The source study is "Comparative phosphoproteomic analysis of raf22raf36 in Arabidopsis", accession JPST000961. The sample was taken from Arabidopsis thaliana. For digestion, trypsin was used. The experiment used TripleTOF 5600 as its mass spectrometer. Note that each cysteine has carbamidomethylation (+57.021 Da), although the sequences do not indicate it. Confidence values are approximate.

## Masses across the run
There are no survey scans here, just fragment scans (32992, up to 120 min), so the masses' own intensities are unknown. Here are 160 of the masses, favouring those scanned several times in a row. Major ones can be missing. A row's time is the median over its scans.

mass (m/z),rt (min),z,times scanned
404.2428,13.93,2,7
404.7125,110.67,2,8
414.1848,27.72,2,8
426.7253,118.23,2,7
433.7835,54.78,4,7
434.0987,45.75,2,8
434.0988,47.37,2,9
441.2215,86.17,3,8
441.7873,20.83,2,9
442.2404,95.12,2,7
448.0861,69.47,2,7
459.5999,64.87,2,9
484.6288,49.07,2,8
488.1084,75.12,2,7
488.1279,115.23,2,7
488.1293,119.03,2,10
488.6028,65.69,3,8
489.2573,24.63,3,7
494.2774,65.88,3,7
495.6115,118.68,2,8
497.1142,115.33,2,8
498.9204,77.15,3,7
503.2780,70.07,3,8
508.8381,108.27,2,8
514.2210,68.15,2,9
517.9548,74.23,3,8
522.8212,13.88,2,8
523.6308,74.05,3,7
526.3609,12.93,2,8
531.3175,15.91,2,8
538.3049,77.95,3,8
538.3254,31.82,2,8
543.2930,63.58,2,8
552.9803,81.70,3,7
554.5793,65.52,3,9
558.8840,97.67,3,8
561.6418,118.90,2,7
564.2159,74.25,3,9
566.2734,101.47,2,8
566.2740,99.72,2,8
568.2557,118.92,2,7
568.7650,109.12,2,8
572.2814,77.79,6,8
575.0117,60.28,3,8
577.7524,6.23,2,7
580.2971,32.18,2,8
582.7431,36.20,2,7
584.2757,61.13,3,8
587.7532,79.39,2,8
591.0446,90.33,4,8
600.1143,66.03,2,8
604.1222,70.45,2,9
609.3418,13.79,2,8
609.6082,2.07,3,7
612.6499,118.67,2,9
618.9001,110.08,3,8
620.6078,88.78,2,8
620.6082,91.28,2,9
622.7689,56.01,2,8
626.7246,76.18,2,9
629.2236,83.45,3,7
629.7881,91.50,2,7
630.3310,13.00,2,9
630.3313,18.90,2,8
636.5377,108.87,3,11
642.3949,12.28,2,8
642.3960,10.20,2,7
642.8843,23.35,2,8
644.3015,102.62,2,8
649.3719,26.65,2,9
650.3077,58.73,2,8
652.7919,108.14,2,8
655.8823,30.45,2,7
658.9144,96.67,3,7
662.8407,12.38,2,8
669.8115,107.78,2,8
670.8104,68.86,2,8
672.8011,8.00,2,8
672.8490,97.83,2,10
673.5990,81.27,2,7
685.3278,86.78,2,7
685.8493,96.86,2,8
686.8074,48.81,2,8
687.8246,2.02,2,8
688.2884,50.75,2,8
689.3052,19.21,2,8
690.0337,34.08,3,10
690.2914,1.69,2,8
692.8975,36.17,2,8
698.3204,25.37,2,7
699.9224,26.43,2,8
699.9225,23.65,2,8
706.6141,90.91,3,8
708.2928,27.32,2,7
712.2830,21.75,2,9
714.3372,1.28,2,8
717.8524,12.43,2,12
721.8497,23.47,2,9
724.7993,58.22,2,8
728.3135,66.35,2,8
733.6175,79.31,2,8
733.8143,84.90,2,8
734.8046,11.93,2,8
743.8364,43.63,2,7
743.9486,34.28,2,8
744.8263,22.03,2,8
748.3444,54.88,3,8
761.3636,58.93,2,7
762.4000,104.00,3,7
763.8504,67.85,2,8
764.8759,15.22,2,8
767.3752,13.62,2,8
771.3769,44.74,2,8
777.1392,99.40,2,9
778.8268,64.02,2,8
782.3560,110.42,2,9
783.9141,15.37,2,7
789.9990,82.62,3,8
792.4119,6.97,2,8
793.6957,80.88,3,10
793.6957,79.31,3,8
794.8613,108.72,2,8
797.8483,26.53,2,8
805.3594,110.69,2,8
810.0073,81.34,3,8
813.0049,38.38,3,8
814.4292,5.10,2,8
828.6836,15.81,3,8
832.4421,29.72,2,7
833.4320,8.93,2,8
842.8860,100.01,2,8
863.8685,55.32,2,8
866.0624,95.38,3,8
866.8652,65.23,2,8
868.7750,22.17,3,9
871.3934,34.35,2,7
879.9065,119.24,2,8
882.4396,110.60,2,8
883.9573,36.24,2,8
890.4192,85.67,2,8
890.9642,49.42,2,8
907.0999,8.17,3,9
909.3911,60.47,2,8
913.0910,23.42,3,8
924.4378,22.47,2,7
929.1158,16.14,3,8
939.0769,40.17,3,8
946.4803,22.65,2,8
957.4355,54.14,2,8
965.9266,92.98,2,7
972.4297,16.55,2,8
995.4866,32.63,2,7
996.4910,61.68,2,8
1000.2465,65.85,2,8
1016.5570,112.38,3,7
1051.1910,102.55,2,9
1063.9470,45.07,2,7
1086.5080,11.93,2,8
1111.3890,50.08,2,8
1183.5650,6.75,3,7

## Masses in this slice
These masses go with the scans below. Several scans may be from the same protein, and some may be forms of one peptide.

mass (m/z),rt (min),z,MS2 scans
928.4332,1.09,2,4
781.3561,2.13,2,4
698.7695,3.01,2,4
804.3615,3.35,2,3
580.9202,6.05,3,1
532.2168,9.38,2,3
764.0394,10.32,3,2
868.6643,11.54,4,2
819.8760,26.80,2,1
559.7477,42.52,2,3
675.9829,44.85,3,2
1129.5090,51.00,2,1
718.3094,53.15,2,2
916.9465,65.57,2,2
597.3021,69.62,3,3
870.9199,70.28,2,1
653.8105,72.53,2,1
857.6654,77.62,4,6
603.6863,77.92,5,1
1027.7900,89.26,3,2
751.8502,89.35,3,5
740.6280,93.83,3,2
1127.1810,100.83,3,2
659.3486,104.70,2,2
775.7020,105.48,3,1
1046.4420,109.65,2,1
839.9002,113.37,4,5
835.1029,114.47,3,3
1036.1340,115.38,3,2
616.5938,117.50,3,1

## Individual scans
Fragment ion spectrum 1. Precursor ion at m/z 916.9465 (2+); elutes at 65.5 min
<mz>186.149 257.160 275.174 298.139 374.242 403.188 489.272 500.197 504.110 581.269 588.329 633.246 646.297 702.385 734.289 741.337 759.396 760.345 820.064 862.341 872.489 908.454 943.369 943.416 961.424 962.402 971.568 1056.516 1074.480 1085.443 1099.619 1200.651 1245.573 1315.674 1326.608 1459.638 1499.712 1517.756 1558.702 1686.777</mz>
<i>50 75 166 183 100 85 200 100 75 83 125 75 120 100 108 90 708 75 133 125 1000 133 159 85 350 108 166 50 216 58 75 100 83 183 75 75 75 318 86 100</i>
Fragment annotation: y2 275.174 | y3 374.242 | y4 489.272 | y5 588.329 | y6 702.385 | y7 759.396 | y8 872.489 | y9 971.568 | y10 1099.619 | y11 1200.651 | y12 1315.674 | y14 1517.756 | b4 403.188 | b6 633.246 | b7 734.289 | b8 862.341 | b9 961.424 | b10 1074.480 | b12 1245.573 | b14 1459.638 | b15 1558.702 | b16 1686.777 | y14-H2O 1499.712 | b3-H2O 298.139 | b5-H2O 500.197 | b9-H2O 943.416 | b13-H2O 1326.608 | precursor-NH3^2 908.454
Possible peptides:
- DTVSDDTQVLGNVDVQK | confident, 99%
From: 1,4-alpha-glucan-branching enzyme 2-1, chloroplastic/amyloplastic (SBE2.1, O23647)

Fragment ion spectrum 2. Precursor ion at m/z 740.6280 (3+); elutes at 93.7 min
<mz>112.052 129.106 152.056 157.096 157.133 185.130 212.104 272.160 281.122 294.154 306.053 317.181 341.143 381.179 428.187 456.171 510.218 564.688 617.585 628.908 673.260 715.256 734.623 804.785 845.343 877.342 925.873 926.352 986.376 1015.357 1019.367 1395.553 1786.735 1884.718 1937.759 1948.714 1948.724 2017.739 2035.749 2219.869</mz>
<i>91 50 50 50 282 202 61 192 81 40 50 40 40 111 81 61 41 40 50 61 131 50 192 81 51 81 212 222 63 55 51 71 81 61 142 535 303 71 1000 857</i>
Fragment annotation: y2 294.154 | y3 381.179 | y4 510.218 | y13^2 804.785 | y16 1948.714 | y17 2035.749 | b2 185.130 | b3 272.160 | y3-CH4SO 317.181 | y12-H3PO4 1395.553 | y15-H3PO4^2 877.342 | y16-CH4SO 1884.718 | y16-H3PO4^2 925.873 | y17-H3PO4 1937.759 | y17-H2O 2017.739 | a2 157.133 | precursor-H2O^3 734.623 | precursor 2219.869 | internal PN 212.104 | internal PNED 456.171
Possible peptides:
- ALSPNEDGDETRS(ph)EEESM(ox)K | possible, 60%
- ALSPNEDGDET(ph)RSEEESM(ox)K | unlikely, 25%
The doubt is over which residue is modified.
From: CBS domain-containing protein CBSCBSPB4 (CBSCBSPB4, Q0WLC7)

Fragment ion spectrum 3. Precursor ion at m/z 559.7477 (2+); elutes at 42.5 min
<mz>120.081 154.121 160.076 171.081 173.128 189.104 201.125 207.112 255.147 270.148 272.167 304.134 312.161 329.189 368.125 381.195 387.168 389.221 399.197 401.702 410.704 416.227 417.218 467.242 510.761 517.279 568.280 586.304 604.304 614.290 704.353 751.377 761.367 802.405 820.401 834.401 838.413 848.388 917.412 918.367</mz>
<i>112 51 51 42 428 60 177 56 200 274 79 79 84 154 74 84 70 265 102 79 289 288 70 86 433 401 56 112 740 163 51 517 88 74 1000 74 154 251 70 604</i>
Fragment annotation: y2 272.167 | y3 329.189 | y4 416.227 | y5 517.279 | y6 604.304 | y7 751.377 | y8 918.367 | b2 201.125 | b3 368.125 | y2-NH3 255.147 | y3-NH3 312.161 | y4-NH3 399.197 | y6-H2O 586.304 | y8-H3PO4 820.401 | y8-H3PO4^2 410.704 | y9-H3PO4^2 467.242 | b3-H3PO4 270.148 | b4-H3PO4 417.218 | a2 173.128 | precursor-H3PO4^2 510.761 | imm F 120.081
Possible peptides:
- SLS(ph)FSTSGPR | confident, 99%
From: Probable LRR receptor-like serine/threonine-protein kinase At1g07650 (At1g07650, C0LGE0)

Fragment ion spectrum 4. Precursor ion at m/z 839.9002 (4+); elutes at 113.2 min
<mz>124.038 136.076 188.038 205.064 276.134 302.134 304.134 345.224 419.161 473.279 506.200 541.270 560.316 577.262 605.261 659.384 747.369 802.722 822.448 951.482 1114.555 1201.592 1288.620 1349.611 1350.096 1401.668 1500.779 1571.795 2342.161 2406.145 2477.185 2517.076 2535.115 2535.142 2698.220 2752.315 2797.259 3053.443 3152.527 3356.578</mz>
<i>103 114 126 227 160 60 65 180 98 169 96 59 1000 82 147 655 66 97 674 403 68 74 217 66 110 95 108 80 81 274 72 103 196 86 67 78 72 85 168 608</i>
Fragment annotation: y3 345.224 | y4 473.279 | y5 560.316 | y6 659.384 | y7 822.448 | y8 951.482 | y9 1114.555 | y10 1201.592 | y11 1288.620 | y13 1500.779 | y14 1571.795 | y22 2406.145 | y22^3 802.722 | y23 2477.185 | y25 2752.315 | y28 3053.443 | y29 3152.527 | b2 205.064 | b3 304.134 | b4 419.161 | b5 506.200 | b6 605.261 | b24 2535.115 | b25 2698.220 | b25^2 1349.611 | b26 2797.259 | y22-CH4SO 2342.161 | a3 276.134 | a6 577.262 | precursor 3356.578 | internal VDS 302.134 | imm Y 136.076
Possible peptides:
- GM(ox)VDSVFQAPM(ox)GTGTHHAVLSSYEYVSQGLR | confident, 98%
From: Ribulose bisphosphate carboxylase/oxygenase activase, chloroplastic (RCA, P10896)

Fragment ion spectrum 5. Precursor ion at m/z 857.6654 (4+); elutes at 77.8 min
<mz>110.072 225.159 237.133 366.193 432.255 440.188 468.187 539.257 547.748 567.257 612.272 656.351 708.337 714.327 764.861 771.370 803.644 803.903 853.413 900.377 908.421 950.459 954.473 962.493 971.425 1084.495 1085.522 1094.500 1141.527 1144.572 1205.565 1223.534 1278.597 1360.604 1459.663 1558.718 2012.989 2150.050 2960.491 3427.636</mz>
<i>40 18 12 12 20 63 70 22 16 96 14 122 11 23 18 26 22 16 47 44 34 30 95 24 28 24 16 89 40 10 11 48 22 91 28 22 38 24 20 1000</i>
Fragment annotation: y4 432.255 | y6 656.351 | y7 771.370 | y8 908.421 | y10 1094.500 | y10^2 547.748 | y11 1223.534 | y11^2 612.272 | y12 1360.604 | y13 1459.663 | y14 1558.718 | y17^2 950.459 | y18 2012.989 | y19 2150.050 | y26^3 954.473 | y27 2960.491 | y29^4 803.644 | b4 468.187 | b5 567.257 | b6 714.327 | b8 900.377 | b9 971.425 | b10 1084.495 | b11 1141.527 | b12 1278.597 | b13^2 708.337 | b14^2 764.861 | a4 440.188 | a5 539.257 | precursor-NH3^4 853.413 | precursor 3427.636 | internal HV 237.133 | imm H 110.072
Possible peptides:
- SENHVFADAIGHHIQNVVVHEGEHDSHGSIR | confident, 99%
From: AT4G23670 protein (At4g23670, Q9SUR0)

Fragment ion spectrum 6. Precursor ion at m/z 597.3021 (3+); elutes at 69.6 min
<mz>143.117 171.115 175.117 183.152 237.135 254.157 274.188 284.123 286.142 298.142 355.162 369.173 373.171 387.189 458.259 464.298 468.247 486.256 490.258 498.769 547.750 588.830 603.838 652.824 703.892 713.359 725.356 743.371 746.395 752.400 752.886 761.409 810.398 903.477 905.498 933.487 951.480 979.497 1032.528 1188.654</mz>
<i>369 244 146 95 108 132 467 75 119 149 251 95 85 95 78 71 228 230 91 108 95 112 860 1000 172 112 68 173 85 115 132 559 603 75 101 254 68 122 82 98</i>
Fragment annotation: y1 175.117 | y2 274.188 | y4 490.258 | y9^2 547.750 | y11^2 652.824 | y13^2 752.886 | y14^2 810.398 | b2 171.115 | b3 286.142 | b4 373.171 | b5 486.256 | y7-H3PO4 743.371 | y9-H3PO4^2 498.769 | y11-H3PO4^2 603.838 | y13-H3PO4^2 703.892 | y14-H3PO4^2 761.409 | b4-H2O 355.162 | b5-H2O 468.247 | a2 143.117 | a5 458.259 | internal PLPR 464.298
Possible peptides:
- AVDSLPLPRPSS(ph)SEVR | possible, 50%
- AVDSLPLPRPS(ph)SSEVR | possible, 40%
- AVDSLPLPRPSSS(ph)EVR | unlikely, 10%
The doubt is over which residue is modified.
From: Flocculation protein (DUF1296) (At3g07660, Q0WUY5)

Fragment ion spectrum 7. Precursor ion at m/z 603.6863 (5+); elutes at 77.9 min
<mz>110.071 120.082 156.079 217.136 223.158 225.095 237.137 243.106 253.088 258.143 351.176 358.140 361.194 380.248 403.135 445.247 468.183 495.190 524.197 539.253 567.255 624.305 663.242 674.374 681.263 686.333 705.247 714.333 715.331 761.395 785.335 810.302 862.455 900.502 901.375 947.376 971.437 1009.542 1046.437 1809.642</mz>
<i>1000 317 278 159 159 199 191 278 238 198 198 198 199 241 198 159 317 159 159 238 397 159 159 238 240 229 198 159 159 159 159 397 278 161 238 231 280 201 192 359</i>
Compared with scan 5, the neutral mass is about 413.24 Da lighter. Shared peaks include that scan's b4, b5, b6 and b9. Shifted by that mass: that scan's y6 to 243.106 (y2 here), y7 to 358.140 (y3 here), y8 to 495.190 (y4 here), y10 to 681.263 (y6 here), y11 to 810.302 (y7 here).
Fragment annotation: y1 156.079 | y2 243.106 | y3 358.140 | y4 495.190 | y6 681.263 | y7 810.302 | y8 947.376 | y9 1046.437 | b4 468.183 | b5 567.255 | b6 714.333 | b9 971.437 | y2-H2O 225.095 | y6-H2O 663.242 | a6 686.333 | internal HV 237.137 | imm H 110.071 | imm F 120.082
Possible peptides:
- SENHVFADAIGHHIQNVVVHEGEHDSH | probable, 90%
From: AT4G23670 protein (At4g23670, Q9SUR0)

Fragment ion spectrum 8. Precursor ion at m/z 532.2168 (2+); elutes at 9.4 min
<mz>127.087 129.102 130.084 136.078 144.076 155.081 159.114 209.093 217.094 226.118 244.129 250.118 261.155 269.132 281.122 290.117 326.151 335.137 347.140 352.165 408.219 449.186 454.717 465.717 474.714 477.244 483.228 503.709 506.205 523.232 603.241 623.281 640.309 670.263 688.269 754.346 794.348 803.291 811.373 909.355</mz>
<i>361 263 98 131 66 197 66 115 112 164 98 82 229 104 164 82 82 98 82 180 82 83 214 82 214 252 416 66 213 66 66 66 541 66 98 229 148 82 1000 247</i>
Fragment annotation: y2 261.155 | y3 408.219 | y7 909.355 | y8^2 503.709 | b2 155.081 | b4 326.151 | b7 803.291 | y1-H2O 129.102 | y2-NH3 244.129 | y4-H3PO4 477.244 | y5-H3PO4 640.309 | y6-H3PO4 754.346 | y7-H3PO4 811.373 | y8-H3PO4^2 454.717 | a2 127.087 | precursor-H3PO4^2 483.228 | internal GNY 335.137 | imm Y 136.078
Possible peptides:
- GPGNYS(ph)FNK | confident, 99%
From: Microtubule-associated protein 70-2 (MAP70.2, Q8L7S4) (or a close relative)

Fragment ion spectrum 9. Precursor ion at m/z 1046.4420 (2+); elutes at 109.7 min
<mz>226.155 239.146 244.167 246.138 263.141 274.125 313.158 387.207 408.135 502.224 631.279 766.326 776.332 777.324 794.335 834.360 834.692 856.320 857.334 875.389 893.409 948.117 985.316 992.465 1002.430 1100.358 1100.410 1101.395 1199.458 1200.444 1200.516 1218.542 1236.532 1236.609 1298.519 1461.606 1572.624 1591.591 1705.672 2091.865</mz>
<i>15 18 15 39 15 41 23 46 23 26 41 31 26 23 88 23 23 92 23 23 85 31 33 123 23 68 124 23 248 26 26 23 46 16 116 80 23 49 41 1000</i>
Fragment annotation: y2 244.167 | y7 856.320 | y9 1100.410 | y10 1199.458 | y11 1298.519 | y12 1461.606 | y14 1705.672 | b2 274.125 | b3 387.207 | b4 502.224 | b5 631.279 | b6 794.335 | b7 893.409 | b8 992.465 | b10 1236.532 | y2-H2O 226.155 | y9-H3PO4 1002.430 | y13-H2O 1572.624 | b6-H2O 776.332 | b7-H2O 875.389 | b10-H2O 1218.542 | precursor 2091.865 | internal YV 263.141
Possible peptides:
- CLLDEYVVDEPSCST(ph)PK | possible, 50%
- CLLDEYVVDEPSCS(ph)TPK | unlikely, 20%
- CLLDEYVVDEPS(ph)CSTPK | unlikely, 20%
The doubt is over which residue is modified.
From: Kinesin-like protein KIN-5D (KIN5D, Q9LZU5)

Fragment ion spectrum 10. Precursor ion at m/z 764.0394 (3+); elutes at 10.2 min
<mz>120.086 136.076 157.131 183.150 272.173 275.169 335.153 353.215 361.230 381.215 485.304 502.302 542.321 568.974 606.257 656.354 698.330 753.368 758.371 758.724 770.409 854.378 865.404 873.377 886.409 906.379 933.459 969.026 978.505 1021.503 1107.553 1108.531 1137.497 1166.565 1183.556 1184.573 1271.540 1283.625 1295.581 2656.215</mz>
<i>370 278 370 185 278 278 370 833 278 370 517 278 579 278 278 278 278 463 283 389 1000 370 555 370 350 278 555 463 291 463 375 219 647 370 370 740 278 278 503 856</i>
Fragment annotation: y2 275.169 | y4 485.304 | y5 542.321 | y7 770.409 | y8 933.459 | y10 1183.556 | b5 502.302 | b8 865.404 | b9 978.505 | b10 1107.553 | y7-NH3 753.368 | y10-NH3 1166.565 | y11-NH3 1295.581 | y15-NH3^2 886.409 | a2 157.131 | precursor-NH3^3 758.371 | imm Y 136.076
Possible peptides:
- AIGFIDTM(ox)IEYSYNNGPIQK | probable, 90%
From: Enoyl-[acyl-carrier-protein] reductase [NADH], chloroplastic (MOD1, Q9SLA8)

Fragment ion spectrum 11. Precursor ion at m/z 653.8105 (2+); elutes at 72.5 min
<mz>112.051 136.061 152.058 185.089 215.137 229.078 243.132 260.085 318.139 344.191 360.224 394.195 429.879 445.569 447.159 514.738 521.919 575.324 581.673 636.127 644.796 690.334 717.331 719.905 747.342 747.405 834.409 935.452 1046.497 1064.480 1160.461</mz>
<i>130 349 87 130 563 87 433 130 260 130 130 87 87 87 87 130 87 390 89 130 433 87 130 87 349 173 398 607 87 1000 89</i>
Fragment annotation: y3 360.224 | y6 575.324 | y7 690.334 | y9 834.409 | y10 935.452 | y11 1064.480 | b2 243.132 | a2 215.137 | precursor-H2O^2 644.796
Possible peptides:
- LEETSGDSGANVK | confident, 99%
From: V-type proton ATPase subunit G1 (VHA-G1, O82628)

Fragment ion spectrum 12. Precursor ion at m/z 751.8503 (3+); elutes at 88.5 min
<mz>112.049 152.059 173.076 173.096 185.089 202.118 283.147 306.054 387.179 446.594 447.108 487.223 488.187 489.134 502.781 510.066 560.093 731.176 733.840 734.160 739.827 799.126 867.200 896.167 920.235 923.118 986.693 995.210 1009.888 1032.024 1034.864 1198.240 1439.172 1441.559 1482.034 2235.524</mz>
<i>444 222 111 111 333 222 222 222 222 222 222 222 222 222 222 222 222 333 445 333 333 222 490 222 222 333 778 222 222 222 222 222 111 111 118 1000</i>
Fragment annotation: no assignments
Possible peptides: unidentified

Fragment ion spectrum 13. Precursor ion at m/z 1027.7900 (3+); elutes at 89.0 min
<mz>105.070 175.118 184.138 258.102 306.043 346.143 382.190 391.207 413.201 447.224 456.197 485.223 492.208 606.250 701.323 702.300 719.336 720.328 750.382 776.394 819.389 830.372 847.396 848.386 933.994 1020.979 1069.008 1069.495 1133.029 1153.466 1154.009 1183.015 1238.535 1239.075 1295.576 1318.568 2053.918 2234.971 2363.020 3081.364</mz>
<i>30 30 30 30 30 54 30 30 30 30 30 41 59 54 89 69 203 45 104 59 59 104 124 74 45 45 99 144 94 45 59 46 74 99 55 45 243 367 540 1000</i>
Fragment annotation: y1 175.118 | y6 750.382 | y19 2234.971 | y21 2363.020 | y23^2 1295.576 | b4 492.208 | b5 606.250 | b6 719.336 | b8 847.396 | y7-H3PO4 819.389 | y19-H3PO4^2 1069.008 | y21-H3PO4^2 1133.029 | b3-H2O 346.143 | b6-H2O 701.323 | b6-NH3 702.300 | b8-NH3 830.372 | precursor 3081.364 | internal PVYS 447.224
Possible peptides:
- FSEQNIGAPPSYEEAVSDSRS(ph)PVYSER | likely, 75%
- FSEQNIGAPPSYEEAVS(ph)DSRSPVYSER | unlikely, 5%
The doubt is over which residue is modified.
From: Clathrin interactor EPSIN 2 (EPSIN2, Q67YI9), if the peptide is right

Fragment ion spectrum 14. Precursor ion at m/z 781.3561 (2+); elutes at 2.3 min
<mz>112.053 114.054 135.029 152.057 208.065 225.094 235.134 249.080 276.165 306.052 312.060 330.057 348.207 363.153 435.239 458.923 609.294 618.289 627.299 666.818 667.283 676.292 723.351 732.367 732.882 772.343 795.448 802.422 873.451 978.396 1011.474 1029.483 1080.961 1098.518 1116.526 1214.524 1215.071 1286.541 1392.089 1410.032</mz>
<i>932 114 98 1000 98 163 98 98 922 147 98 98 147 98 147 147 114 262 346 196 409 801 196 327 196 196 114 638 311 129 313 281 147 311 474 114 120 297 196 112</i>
Fragment annotation: y2 276.165 | y7 802.422 | y8 873.451 | y11 1214.524 | y12^2 676.292 | b3 348.207 | b4 435.239 | b12 1286.541 | y11-H3PO4 1116.526 | y12-H3PO4^2 627.299 | y12-H2O^2 667.283 | precursor-H3PO4^2 732.367 | precursor-H2O^2 772.343
Possible peptides:
- IPHSS(ph)SAPNLSDTR | possible, 45%
- IPHSSS(ph)APNLSDTR | possible, 40%
The doubt is over which residue is modified.
From: RING-type E3 ubiquitin transferase (AT9943_LOCUS14288, A0A7G2EW26)

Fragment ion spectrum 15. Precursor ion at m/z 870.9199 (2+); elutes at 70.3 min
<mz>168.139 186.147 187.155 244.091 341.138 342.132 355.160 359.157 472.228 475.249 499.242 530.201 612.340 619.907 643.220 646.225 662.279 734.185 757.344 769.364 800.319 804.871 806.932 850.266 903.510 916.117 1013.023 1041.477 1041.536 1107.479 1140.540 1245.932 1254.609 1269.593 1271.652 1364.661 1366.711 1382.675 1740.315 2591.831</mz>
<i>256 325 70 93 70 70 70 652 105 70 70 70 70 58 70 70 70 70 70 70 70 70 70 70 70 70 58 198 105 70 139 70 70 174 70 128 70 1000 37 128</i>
Fragment annotation: y3 359.157 | b4 499.242 | b5 612.340 | b9 1041.477 | b10 1140.540 | b11 1269.593 | b12 1382.675 | y2-H2O 244.091 | y3-NH3 342.132 | b12-H2O 1364.661
Possible peptides:
- IQQEIQDGEVEIPEN | probable, 90%
From: Large ribosomal subunit protein uL11z (RPL12A, P50883)

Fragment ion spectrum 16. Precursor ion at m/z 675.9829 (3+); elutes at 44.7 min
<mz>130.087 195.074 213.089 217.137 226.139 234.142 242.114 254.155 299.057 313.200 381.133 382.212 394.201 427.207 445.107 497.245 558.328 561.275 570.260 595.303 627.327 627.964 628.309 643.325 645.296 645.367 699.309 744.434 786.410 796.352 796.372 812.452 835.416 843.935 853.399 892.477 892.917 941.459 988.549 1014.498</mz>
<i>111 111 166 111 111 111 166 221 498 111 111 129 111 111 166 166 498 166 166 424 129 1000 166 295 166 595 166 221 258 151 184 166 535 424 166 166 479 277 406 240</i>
Fragment annotation: y2 234.142 | y6 558.328 | y7 645.367 | y8 744.434 | y10 988.549 | y16^2 835.416 | y17^2 892.917 | y18^2 941.459 | y18^3 627.964 | b3 242.114 | y1-NH3 130.087 | y16-H3PO4^2 786.410 | y17-H3PO4^2 843.935 | b9-H2O 853.399 | precursor-H3PO4^3 643.325 | internal PD 213.089 | internal GRV 313.200
Possible peptides:
- SGPDSDGRVS(ph)PFVSPGVASK | probable, 85%
- SGPDS(ph)DGRVSPFVSPGVASK | unlikely, 5%
The doubt is over which residue is modified.
From: Flocculation protein (DUF1296) (At3g07660, Q0WUY5)

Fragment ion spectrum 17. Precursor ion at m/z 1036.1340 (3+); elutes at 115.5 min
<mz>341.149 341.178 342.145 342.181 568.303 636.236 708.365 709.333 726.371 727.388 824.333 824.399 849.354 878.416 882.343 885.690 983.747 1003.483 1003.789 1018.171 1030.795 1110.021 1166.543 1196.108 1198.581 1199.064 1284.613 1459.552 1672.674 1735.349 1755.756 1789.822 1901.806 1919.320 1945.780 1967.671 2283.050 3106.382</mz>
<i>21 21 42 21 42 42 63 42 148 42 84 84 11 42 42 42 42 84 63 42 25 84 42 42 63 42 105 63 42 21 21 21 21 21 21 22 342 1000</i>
Fragment annotation: y16^2 824.399 | y21 2283.050 | y22^2 1198.581 | b8 824.333 | b13 1459.552 | b15 1672.674 | y3-NH3 342.181 | y14-NH3^2 709.333 | b4-H3PO4 341.178 | b8-H3PO4 726.371 | precursor-H3PO4^3 1003.483
Possible peptides:
- ASLS(ph)TGNIPEM(ox)FDGRPSFTEGSGLEASPR | unlikely, 30%
- AS(ph)LSTGNIPEM(ox)FDGRPSFTEGSGLEASPR | unlikely, 20%
- ASLST(ph)GNIPEM(ox)FDGRPSFTEGSGLEASPR | unlikely, 10%
The doubt is over which residue is modified.
From: Trafficking protein particle complex II-specific subunit 130 homolog (TRS130, F4K0C4), if the peptide is right

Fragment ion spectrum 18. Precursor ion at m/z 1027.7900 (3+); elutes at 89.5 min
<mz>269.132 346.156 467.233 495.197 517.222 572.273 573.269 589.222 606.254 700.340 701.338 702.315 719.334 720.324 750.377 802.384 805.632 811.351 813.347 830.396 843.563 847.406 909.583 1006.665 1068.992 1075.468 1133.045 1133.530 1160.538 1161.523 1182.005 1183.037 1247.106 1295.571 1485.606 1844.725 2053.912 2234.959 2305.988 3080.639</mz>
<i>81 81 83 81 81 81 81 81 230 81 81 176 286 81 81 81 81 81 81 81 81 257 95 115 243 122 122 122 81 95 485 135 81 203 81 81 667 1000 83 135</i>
Fragment annotation: y6 750.377 | y19 2234.959 | y20 2305.988 | y21^2 1182.005 | y23^2 1295.571 | b5 606.254 | b6 719.334 | y19-H3PO4^2 1068.992 | b5-NH3 589.222 | b6-NH3 702.315
Possible peptides:
- FSEQNIGAPPSYEEAVSDSRS(ph)PVYSER | unlikely, 30%
- FSEQNIGAPPSYEEAVS(ph)DSRSPVYSER | unlikely, 10%
- FSEQNIGAPPS(ph)YEEAVSDSRSPVYSER | unlikely, 5%
- FSEQNIGAPPSYEEAVSDS(ph)RSPVYSER | unlikely, 5%
The doubt is over which residue is modified.
From: Clathrin interactor EPSIN 2 (EPSIN2, Q67YI9), if the peptide is right

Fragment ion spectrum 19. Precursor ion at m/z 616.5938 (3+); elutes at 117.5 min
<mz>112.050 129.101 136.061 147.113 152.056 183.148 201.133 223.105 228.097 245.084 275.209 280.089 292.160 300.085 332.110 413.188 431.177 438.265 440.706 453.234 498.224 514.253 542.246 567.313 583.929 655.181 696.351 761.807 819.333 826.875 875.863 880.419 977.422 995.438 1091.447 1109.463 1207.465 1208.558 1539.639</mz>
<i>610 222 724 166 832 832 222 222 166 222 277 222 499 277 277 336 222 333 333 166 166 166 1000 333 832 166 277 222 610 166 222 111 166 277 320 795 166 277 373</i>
Fragment annotation: y1 147.113 | y2 275.209 | y3 438.265 | y4 567.313 | y5 696.351 | y9 1207.465 | y14^2 875.863 | b5 542.246 | y1-H2O 129.101 | y7-H3PO4 880.419 | y7-H3PO4^2 440.706 | y8-H3PO4 995.438 | y8-H3PO4^2 498.224 | y9-H3PO4 1109.463 | y10-H3PO4 1208.558 | y13-H3PO4 1539.639 | y14-H3PO4^2 826.875 | a2 183.148 | a5 514.253 | precursor-H3PO4^3 583.929 | internal SDE 332.110 | internal SDEV 431.177
Possible peptides:
- PISDEVNDS(ph)DEEYKK | probable, 90%
From: Uncharacterized protein T2E22.20 (T2E22.20, Q9C7A7)

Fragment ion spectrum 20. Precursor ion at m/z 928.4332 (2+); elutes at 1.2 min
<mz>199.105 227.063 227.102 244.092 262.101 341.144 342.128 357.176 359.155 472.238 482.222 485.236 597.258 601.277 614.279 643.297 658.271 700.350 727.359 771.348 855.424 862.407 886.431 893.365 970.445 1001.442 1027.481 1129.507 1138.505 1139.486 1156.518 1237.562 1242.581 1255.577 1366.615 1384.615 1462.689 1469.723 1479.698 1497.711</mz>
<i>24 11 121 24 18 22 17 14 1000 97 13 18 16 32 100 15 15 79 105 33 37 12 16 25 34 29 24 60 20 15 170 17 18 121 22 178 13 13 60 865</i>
Against scan 15, the neutral mass is about 115.03 Da heavier. The peaks in common include scan 15's y3. Shifted by that mass: that scan's b4 to 614.279 (b5 here), b5 to 727.359 (b6 here), b9 to 1156.518 (b10 here), b10 to 1255.577 (b11 here), b11 to 1384.615 (b12 here).
Fragment annotation: y2 262.101 | y3 359.155 | y4 472.238 | y5 601.277 | y6 700.350 | y8 886.431 | y9 1001.442 | y10 1129.507 | y11 1242.581 | b3 357.176 | b4 485.236 | b5 614.279 | b6 727.359 | b7 855.424 | b8 970.445 | b9 1027.481 | b10 1156.518 | b11 1255.577 | b12 1384.615 | b13 1497.711 | y2-H2O 244.092 | y3-H2O 341.144 | y3-NH3 342.128 | b5-NH3 597.258 | b10-H2O 1138.505 | b10-NH3 1139.486 | b11-H2O 1237.562 | b12-H2O 1366.615 | b13-H2O 1479.698 | internal PE-CO 199.105 | internal PE 227.102
Possible peptides:
- DIQQEIQDGEVEIPEN | confident, 99%
From: Large ribosomal subunit protein uL11z (RPL12A, P50883)

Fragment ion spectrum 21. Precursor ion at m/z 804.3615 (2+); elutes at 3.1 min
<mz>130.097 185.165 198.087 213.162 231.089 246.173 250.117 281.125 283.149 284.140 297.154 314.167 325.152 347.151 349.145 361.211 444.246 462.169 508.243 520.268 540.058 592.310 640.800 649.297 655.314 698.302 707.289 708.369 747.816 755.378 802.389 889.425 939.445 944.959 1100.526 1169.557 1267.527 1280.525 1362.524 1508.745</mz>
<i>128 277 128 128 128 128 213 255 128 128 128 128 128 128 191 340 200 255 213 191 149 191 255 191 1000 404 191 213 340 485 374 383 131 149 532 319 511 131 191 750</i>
Fragment annotation: y3 361.211 | y4 508.243 | y5 655.314 | y6 802.389 | y7 889.425 | y9 1100.526 | y10 1267.527 | y11^2 698.302 | y12^2 747.816 | b2 213.162 | b11 1362.524 | y4-CH4SO 444.246 | y10-H3PO4 1169.557 | y11-H3PO4^2 649.297 | b7-H3PO4 708.369 | a2 185.165 | precursor-H3PO4^2 755.378
Possible peptides:
- LVQS(ph)PNSFFM(ox)DVK | confident, 99%
From: Small ribosomal subunit protein eS27z (RPS27A, O64650) (or a close relative)

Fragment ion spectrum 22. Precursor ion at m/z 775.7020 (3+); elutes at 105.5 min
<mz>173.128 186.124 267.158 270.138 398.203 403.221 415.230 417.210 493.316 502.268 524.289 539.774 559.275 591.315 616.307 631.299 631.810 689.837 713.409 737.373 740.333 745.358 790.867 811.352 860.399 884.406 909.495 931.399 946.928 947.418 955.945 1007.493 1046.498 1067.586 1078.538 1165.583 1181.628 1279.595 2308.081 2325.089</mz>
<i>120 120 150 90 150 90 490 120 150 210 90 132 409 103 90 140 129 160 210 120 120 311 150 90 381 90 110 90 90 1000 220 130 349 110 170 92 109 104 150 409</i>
Fragment annotation: y4 415.230 | y5 502.268 | y6 559.275 | y7 745.358 | y8 860.399 | y9 947.418 | y10 1046.498 | b6 740.333 | b9 1007.493 | b10 1078.538 | b10^2 539.774 | b11 1165.583 | b12 1279.595 | b13^2 689.837 | b15^2 790.867 | b18^2 955.945 | y2-H2O 186.124 | y4-NH3 398.203 | b4-H3PO4 417.210 | b7-H3PO4 713.409 | b11-H3PO4 1067.586 | b12-H3PO4 1181.628 | b12-H3PO4^2 591.315 | b12-H2O^2 631.299 | b18-H2O^2 946.928 | precursor 2325.089
Possible peptides:
- S(ph)LSFKPAPVASNVSDWGSPNGK | likely, 65%
- SLS(ph)FKPAPVASNVSDWGSPNGK | unlikely, 35%
The doubt is over which residue is modified.
From: Zinc finger CCCH domain-containing protein 29 (At2g40140, Q9XEE6)

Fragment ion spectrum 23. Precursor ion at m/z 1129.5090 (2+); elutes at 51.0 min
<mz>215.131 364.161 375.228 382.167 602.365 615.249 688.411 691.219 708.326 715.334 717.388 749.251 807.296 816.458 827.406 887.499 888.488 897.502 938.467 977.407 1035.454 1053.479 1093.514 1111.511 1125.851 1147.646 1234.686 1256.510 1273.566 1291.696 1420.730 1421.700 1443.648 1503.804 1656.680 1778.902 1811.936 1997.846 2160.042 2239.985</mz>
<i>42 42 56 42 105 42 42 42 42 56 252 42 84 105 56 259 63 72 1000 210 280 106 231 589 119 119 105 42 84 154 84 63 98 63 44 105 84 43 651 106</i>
Fragment annotation: y3 375.228 | y5 602.365 | y6 717.388 | y7 816.458 | y8 887.499 | y10 1147.646 | y11 1234.686 | y12 1291.696 | y13 1420.730 | y16 1778.902 | y17^2 938.467 | b16 1656.680 | y17-CH4SO 1811.936 | b5-H3PO4 382.167 | b13-H3PO4 1273.566 | b15-H3PO4 1443.648
Possible peptides:
- S(ph)GSAPPNM(ox)EGSFLAVDNLLSR | likely, 80%
- SGS(ph)APPNM(ox)EGSFLAVDNLLSR | unlikely, 20%
The doubt is over which residue is modified.
From: Pumilio homolog 6, chloroplastic (APUM6, Q9C5E7)

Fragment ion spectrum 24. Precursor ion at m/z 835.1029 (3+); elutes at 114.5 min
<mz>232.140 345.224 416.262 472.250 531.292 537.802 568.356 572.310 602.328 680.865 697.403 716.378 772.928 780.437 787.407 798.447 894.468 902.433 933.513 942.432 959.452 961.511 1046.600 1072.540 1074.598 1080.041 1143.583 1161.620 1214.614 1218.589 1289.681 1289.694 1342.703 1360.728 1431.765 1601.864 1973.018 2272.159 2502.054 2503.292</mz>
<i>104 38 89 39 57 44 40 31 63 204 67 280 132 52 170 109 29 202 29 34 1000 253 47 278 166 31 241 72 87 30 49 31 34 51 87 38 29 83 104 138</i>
Fragment annotation: y2 232.140 | y3 345.224 | y4 416.262 | y5 531.292 | y6 602.328 | y7 716.378 | y8 787.407 | y9 902.433 | y10 959.452 | y11 1072.540 | y12 1143.583 | y13 1214.614 | b5 568.356 | b6 697.403 | b7 798.447 | b8 961.511 | b9 1074.598 | b9^2 537.802 | b10 1161.620 | b11 1289.681 | b12 1360.728 | b12^2 680.865 | b13 1431.765 | b14^2 772.928 | b15 1601.864 | b17^2 894.468 | b19 1973.018 | b21^2 1080.041 | b22 2272.159 | y10-NH3 942.432 | b7-H2O 780.437 | b8-H2O^2 472.250 | b10-H2O^2 572.310 | b12-H2O 1342.703 | a8 933.513 | a9 1046.600 | precursor 2503.292
Possible peptides:
- RVQLAETYLSQAALGDANADAIGR | confident, 99%
From: Ribulose bisphosphate carboxylase/oxygenase activase, chloroplastic (RCA, P10896)

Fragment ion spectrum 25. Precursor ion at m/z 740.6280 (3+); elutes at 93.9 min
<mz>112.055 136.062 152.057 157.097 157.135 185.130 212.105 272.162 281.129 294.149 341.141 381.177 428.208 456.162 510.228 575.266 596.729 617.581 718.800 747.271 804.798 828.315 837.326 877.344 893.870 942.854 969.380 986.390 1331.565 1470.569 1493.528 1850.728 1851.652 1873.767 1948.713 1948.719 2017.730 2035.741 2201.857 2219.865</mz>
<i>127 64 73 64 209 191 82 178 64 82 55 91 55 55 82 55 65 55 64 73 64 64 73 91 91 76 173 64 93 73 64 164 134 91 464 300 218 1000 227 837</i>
Fragment annotation: y2 294.149 | y3 381.177 | y4 510.228 | y9^2 596.729 | y12 1493.528 | y12^2 747.271 | y13^2 804.798 | y15 1851.652 | y16 1948.713 | y17 2035.741 | b2 185.130 | b3 272.162 | y5-CH4SO 575.266 | y7-H3PO4 837.326 | y15-H3PO4^2 877.344 | y16-H3PO4 1850.728 | y17-H2O 2017.730 | y17-H3PO4^2 969.380 | a2 157.135 | precursor 2219.865 | internal PN 212.105
Possible peptides:
- ALSPNEDGDETRS(ph)EEESM(ox)K | likely, 80%
- ALSPNEDGDET(ph)RSEEESM(ox)K | unlikely, 15%
The doubt is over which residue is modified.
From: CBS domain-containing protein CBSCBSPB4 (CBSCBSPB4, Q0WLC7)

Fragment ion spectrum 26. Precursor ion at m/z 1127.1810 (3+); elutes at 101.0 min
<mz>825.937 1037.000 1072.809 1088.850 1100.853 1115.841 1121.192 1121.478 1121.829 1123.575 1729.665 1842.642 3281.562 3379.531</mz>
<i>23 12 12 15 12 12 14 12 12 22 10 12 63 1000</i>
Fragment annotation: y14^2 825.937 | y18^2 1037.000 | b15 1729.665 | precursor-H2O^3 1121.192 | precursor 3379.531
Possible peptides:
- PQFDHQNS(ph)SVSSYGDLPELQRPETSPLDR | unlikely, 20%
- PQFDHQNSS(ph)VSSYGDLPELQRPETSPLDR | unlikely, 15%
- PQFDHQNSSVS(ph)SYGDLPELQRPETSPLDR | unlikely, 15%
The doubt is over which residue is modified.
From: Regulator of Vps4 activity in the MVB pathway protein (ISTL1, F4HUX0), if the peptide is right

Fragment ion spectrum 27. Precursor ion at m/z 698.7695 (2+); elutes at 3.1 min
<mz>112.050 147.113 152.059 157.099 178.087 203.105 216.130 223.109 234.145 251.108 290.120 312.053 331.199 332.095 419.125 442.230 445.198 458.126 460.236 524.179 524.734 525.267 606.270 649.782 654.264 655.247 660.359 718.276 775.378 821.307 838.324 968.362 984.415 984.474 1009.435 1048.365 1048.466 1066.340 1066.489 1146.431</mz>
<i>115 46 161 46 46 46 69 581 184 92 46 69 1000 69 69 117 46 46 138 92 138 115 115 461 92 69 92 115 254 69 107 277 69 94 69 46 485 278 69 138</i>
Fragment annotation: y1 147.113 | y2 234.145 | y3 331.199 | y4 460.236 | y6 660.359 | y7 775.378 | y10 1146.431 | y11^2 655.247 | b2 251.108 | b9 1066.340 | y4-H2O 442.230 | y10-H3PO4 1048.466 | y10-H3PO4^2 524.734 | y11-H3PO4^2 606.270 | b5-H3PO4 524.179 | b9-H3PO4 968.362 | a2 223.109 | precursor-H3PO4^2 649.782
Possible peptides:
- SYGS(ph)M(ox)DSLEPSK | confident, 99%
From: AT5G14540 protein (At5g14540, B9DHK3)

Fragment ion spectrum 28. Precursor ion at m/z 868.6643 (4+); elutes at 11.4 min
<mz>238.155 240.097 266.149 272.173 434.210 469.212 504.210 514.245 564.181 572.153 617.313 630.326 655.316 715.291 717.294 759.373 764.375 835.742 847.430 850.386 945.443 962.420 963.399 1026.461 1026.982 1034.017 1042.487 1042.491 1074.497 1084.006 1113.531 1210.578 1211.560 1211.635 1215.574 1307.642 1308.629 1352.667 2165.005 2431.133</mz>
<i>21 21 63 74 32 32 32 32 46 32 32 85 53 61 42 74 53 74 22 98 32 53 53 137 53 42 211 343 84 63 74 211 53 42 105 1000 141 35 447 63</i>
Fragment annotation: y2 272.173 | y5 630.326 | y6 759.373 | y7 945.443 | y8 1042.491 | y9 1113.531 | y10 1210.578 | y11 1307.642 | b6 715.291 | b8 963.399 | b16^2 962.420 | b17^2 1026.461 | b18 2165.005 | b21^2 1215.574 | y18-H2O^2 1084.006 | b6-H3PO4 617.313 | b7-H3PO4 764.375 | b18-H3PO4^2 1034.017 | b18-NH3^2 1074.497 | internal PPA 266.149
Possible peptides:
- S(ph)PEHALFTKPVYDQTEQLPPAPWETQEPR | confident, 99%
From: TOM1-like protein 3 (TOL3, Q9LPL6)

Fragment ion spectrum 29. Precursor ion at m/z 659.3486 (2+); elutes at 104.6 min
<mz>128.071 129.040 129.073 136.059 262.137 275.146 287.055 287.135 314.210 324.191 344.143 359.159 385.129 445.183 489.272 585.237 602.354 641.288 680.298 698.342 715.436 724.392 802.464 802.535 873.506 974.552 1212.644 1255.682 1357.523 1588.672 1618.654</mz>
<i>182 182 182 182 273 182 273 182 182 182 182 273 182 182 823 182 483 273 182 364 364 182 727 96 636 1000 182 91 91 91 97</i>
Fragment annotation: y2 262.137 | y4 489.272 | y5 602.354 | y6 715.436 | y7 802.464 | y8 873.506 | y9 974.552 | b3 344.143 | y3-NH3 359.159 | b7-H2O 698.342 | internal SLI 314.210
Possible peptides:
- DDLTASLILNDK | confident, 99%
From: Mitochondrial outer membrane protein porin 3 (VDAC3, Q9SMX3)

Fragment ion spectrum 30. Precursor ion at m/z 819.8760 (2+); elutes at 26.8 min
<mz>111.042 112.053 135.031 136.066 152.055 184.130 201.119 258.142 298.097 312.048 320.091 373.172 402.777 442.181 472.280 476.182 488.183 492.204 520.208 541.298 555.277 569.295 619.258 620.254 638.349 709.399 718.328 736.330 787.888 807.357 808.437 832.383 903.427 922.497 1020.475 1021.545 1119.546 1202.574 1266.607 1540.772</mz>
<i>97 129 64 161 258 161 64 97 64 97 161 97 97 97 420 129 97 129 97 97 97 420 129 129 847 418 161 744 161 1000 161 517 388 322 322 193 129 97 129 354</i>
Fragment annotation: y4 472.280 | y6 736.330 | y7 807.357 | y9 1020.475 | y10 1119.546 | b3 258.142 | b4 373.172 | b5 520.208 | b8 832.383 | b9 903.427 | y5-H3PO4 541.298 | y6-H3PO4 638.349 | y6-H2O 718.328 | y9-H3PO4 922.497 | b6-CH4SO 555.277 | internal GDM(ox) 320.091 | internal DM(ox)VN 476.182
Possible peptides:
- LSGDM(ox)VNVAPS(ph)PVEK | confident, 99%
From: Protein HUA2-LIKE 2 (HULK2, F4IN78)

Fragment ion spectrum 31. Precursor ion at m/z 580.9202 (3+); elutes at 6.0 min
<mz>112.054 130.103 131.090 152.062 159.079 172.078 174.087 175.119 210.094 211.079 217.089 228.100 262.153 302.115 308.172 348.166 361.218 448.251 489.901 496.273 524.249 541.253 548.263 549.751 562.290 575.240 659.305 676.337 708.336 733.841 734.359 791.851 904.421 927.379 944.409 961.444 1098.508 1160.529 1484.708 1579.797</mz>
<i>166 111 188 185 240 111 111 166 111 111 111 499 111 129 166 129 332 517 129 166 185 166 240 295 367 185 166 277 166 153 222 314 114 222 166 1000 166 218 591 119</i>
Fragment annotation: y1 175.119 | y2 262.153 | y3 361.218 | y4 448.251 | y5 562.290 | y6 676.337 | y8 904.421 | y9 961.444 | y10 1098.508 | y10^2 549.751 | y13^2 708.336 | y14^2 791.851 | b2 159.079 | y6-NH3 659.305 | y9-NH3 944.409 | y14-H3PO4 1484.708 | b3-H3PO4 228.100 | b11-H3PO4^2 541.253 | precursor-H3PO4^3 548.263 | precursor-NH3^3 575.240 | internal GIH 308.172
Possible peptides:
- SAS(ph)FGIHGNNNNSVSR | probable, 90%
- S(ph)ASFGIHGNNNNSVSR | unlikely, 5%
The doubt is over which residue is modified.
From: Zinc finger CCCH domain-containing protein 29 (At2g40140, Q9XEE6)

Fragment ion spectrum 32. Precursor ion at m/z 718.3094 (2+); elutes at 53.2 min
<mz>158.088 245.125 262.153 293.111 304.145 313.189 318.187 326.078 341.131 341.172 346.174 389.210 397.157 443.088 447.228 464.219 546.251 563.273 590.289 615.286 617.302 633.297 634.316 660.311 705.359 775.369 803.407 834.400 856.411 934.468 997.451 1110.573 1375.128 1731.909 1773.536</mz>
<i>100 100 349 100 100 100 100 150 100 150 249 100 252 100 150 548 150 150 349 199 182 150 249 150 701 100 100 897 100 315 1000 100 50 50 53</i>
Fragment annotation: y2 262.153 | y4 464.219 | y5 563.273 | y6 634.316 | y7 705.359 | y8 834.400 | y9 997.451 | b3 326.078 | y2-NH3 245.125 | y5-NH3 546.251 | y6-NH3 617.302 | y11-H3PO4^2 590.289 | b6-H3PO4 633.297 | b8-H3PO4 775.369
Possible peptides:
- ASS(ph)LYEAAVSDSR | probable, 85%
- AS(ph)SLYEAAVSDSR | unlikely, 15%
The doubt is over which residue is modified.
From: Kinesin-like protein KIN-5D (KIN5D, Q9LZU5)

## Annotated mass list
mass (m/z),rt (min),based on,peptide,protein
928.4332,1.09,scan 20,DIQQEIQDGEVEIPEN,RPL12A
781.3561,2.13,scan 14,IPHSS(ph)SAPNLSDTR (site uncertain),RING-type E3 ubiquitin transferase (A0A7G2EW26)
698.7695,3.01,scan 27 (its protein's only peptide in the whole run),SYGS(ph)M(ox)DSLEPSK,AT5G14540 protein (B9DHK3) (rests on one peptide)
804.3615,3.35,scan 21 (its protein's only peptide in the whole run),LVQS(ph)PNSFFM(ox)DVK,RPS27A (or a close relative) (rests on one peptide)
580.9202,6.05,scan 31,SAS(ph)FGIHGNNNNSVSR (site uncertain),At2g40140
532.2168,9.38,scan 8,GPGNYS(ph)FNK,MAP70.2 (or a close relative)
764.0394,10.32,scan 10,AIGFIDTM(ox)IEYSYNNGPIQK,MOD1
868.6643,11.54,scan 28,S(ph)PEHALFTKPVYDQTEQLPPAPWETQEPR,TOL3
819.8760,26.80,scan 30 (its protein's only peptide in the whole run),LSGDM(ox)VNVAPS(ph)PVEK,HULK2 (rests on one peptide)
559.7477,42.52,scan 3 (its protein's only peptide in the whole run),SLS(ph)FSTSGPR,At1g07650 (rests on one peptide)
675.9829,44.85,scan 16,SGPDSDGRVS(ph)PFVSPGVASK (site uncertain),Flocculation protein (DUF1296) (Q0WUY5)
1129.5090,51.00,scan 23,S(ph)GSAPPNM(ox)EGSFLAVDNLLSR (site uncertain),APUM6
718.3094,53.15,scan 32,ASS(ph)LYEAAVSDSR (site uncertain),KIN5D
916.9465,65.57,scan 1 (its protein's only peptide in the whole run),DTVSDDTQVLGNVDVQK,SBE2.1 (rests on one peptide)
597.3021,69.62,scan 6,AVDSLPLPRPSS(ph)SEVR (site uncertain),Flocculation protein (DUF1296) (Q0WUY5)
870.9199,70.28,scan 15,IQQEIQDGEVEIPEN,RPL12A
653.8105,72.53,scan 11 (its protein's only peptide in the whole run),LEETSGDSGANVK,VHA-G1 (rests on one peptide)
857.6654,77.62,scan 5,SENHVFADAIGHHIQNVVVHEGEHDSHGSIR,AT4G23670 protein (Q9SUR0)
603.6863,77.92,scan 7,SENHVFADAIGHHIQNVVVHEGEHDSH,AT4G23670 protein (Q9SUR0)
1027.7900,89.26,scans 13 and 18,FSEQNIGAPPSYEEAVSDSRS(ph)PVYSER (uncertain),"EPSIN2, if the peptide is right"
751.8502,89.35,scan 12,no label,-
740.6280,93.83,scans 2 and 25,ALSPNEDGDETRS(ph)EEESM(ox)K (site uncertain),CBSCBSPB4
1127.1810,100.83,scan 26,PQFDHQNS(ph)SVSSYGDLPELQRPETSPLDR (only a guess),"ISTL1, if the peptide is right"
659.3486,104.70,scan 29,DDLTASLILNDK,VDAC3
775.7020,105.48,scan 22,S(ph)LSFKPAPVASNVSDWGSPNGK (site uncertain),At2g40140
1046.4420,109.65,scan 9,CLLDEYVVDEPSCST(ph)PK (site uncertain),KIN5D
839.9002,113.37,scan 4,GM(ox)VDSVFQAPM(ox)GTGTHHAVLSSYEYVSQGLR,RCA
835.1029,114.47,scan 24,RVQLAETYLSQAALGDANADAIGR,RCA
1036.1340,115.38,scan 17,ASLS(ph)TGNIPEM(ox)FDGRPSFTEGSGLEASPR (only a guess),"TRS130, if the peptide is right"
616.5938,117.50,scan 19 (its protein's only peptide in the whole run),PISDEVNDS(ph)DEEYKK,T2E22.20 (rests on one peptide)

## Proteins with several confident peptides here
- Scans 4 and 24: 2 peptides of Ribulose bisphosphate carboxylase/oxygenase activase, chloroplastic (RCA, P10896). These scans cover residues 90-120 and 409-432 of its 474 residues.
- Scans 5 and 7: 2 peptides of AT4G23670 protein (At4g23670, Q9SUR0). These scans cover residues 26-56 of its 151 residues.
- Scans 6 and 16: 2 peptides of Flocculation protein (DUF1296) (At3g07660, Q0WUY5). These scans cover residues 215-230 and 545-564 of its 841 residues.
- Scans 9 and 32: 2 peptides of Kinesin-like protein KIN-5D (KIN5D, Q9LZU5). These scans cover residues 969-985 and 1039-1051 of its 1058 residues.
- Scans 15 and 20: 2 peptides of Large ribosomal subunit protein uL11z (RPL12A, P50883). These scans cover residues 151-166 of its 166 residues.
- Scans 22 and 31: 2 peptides of Zinc finger CCCH domain-containing protein 29 (At2g40140, Q9XEE6). These scans cover residues 483-504 and 520-535 of its 597 residues.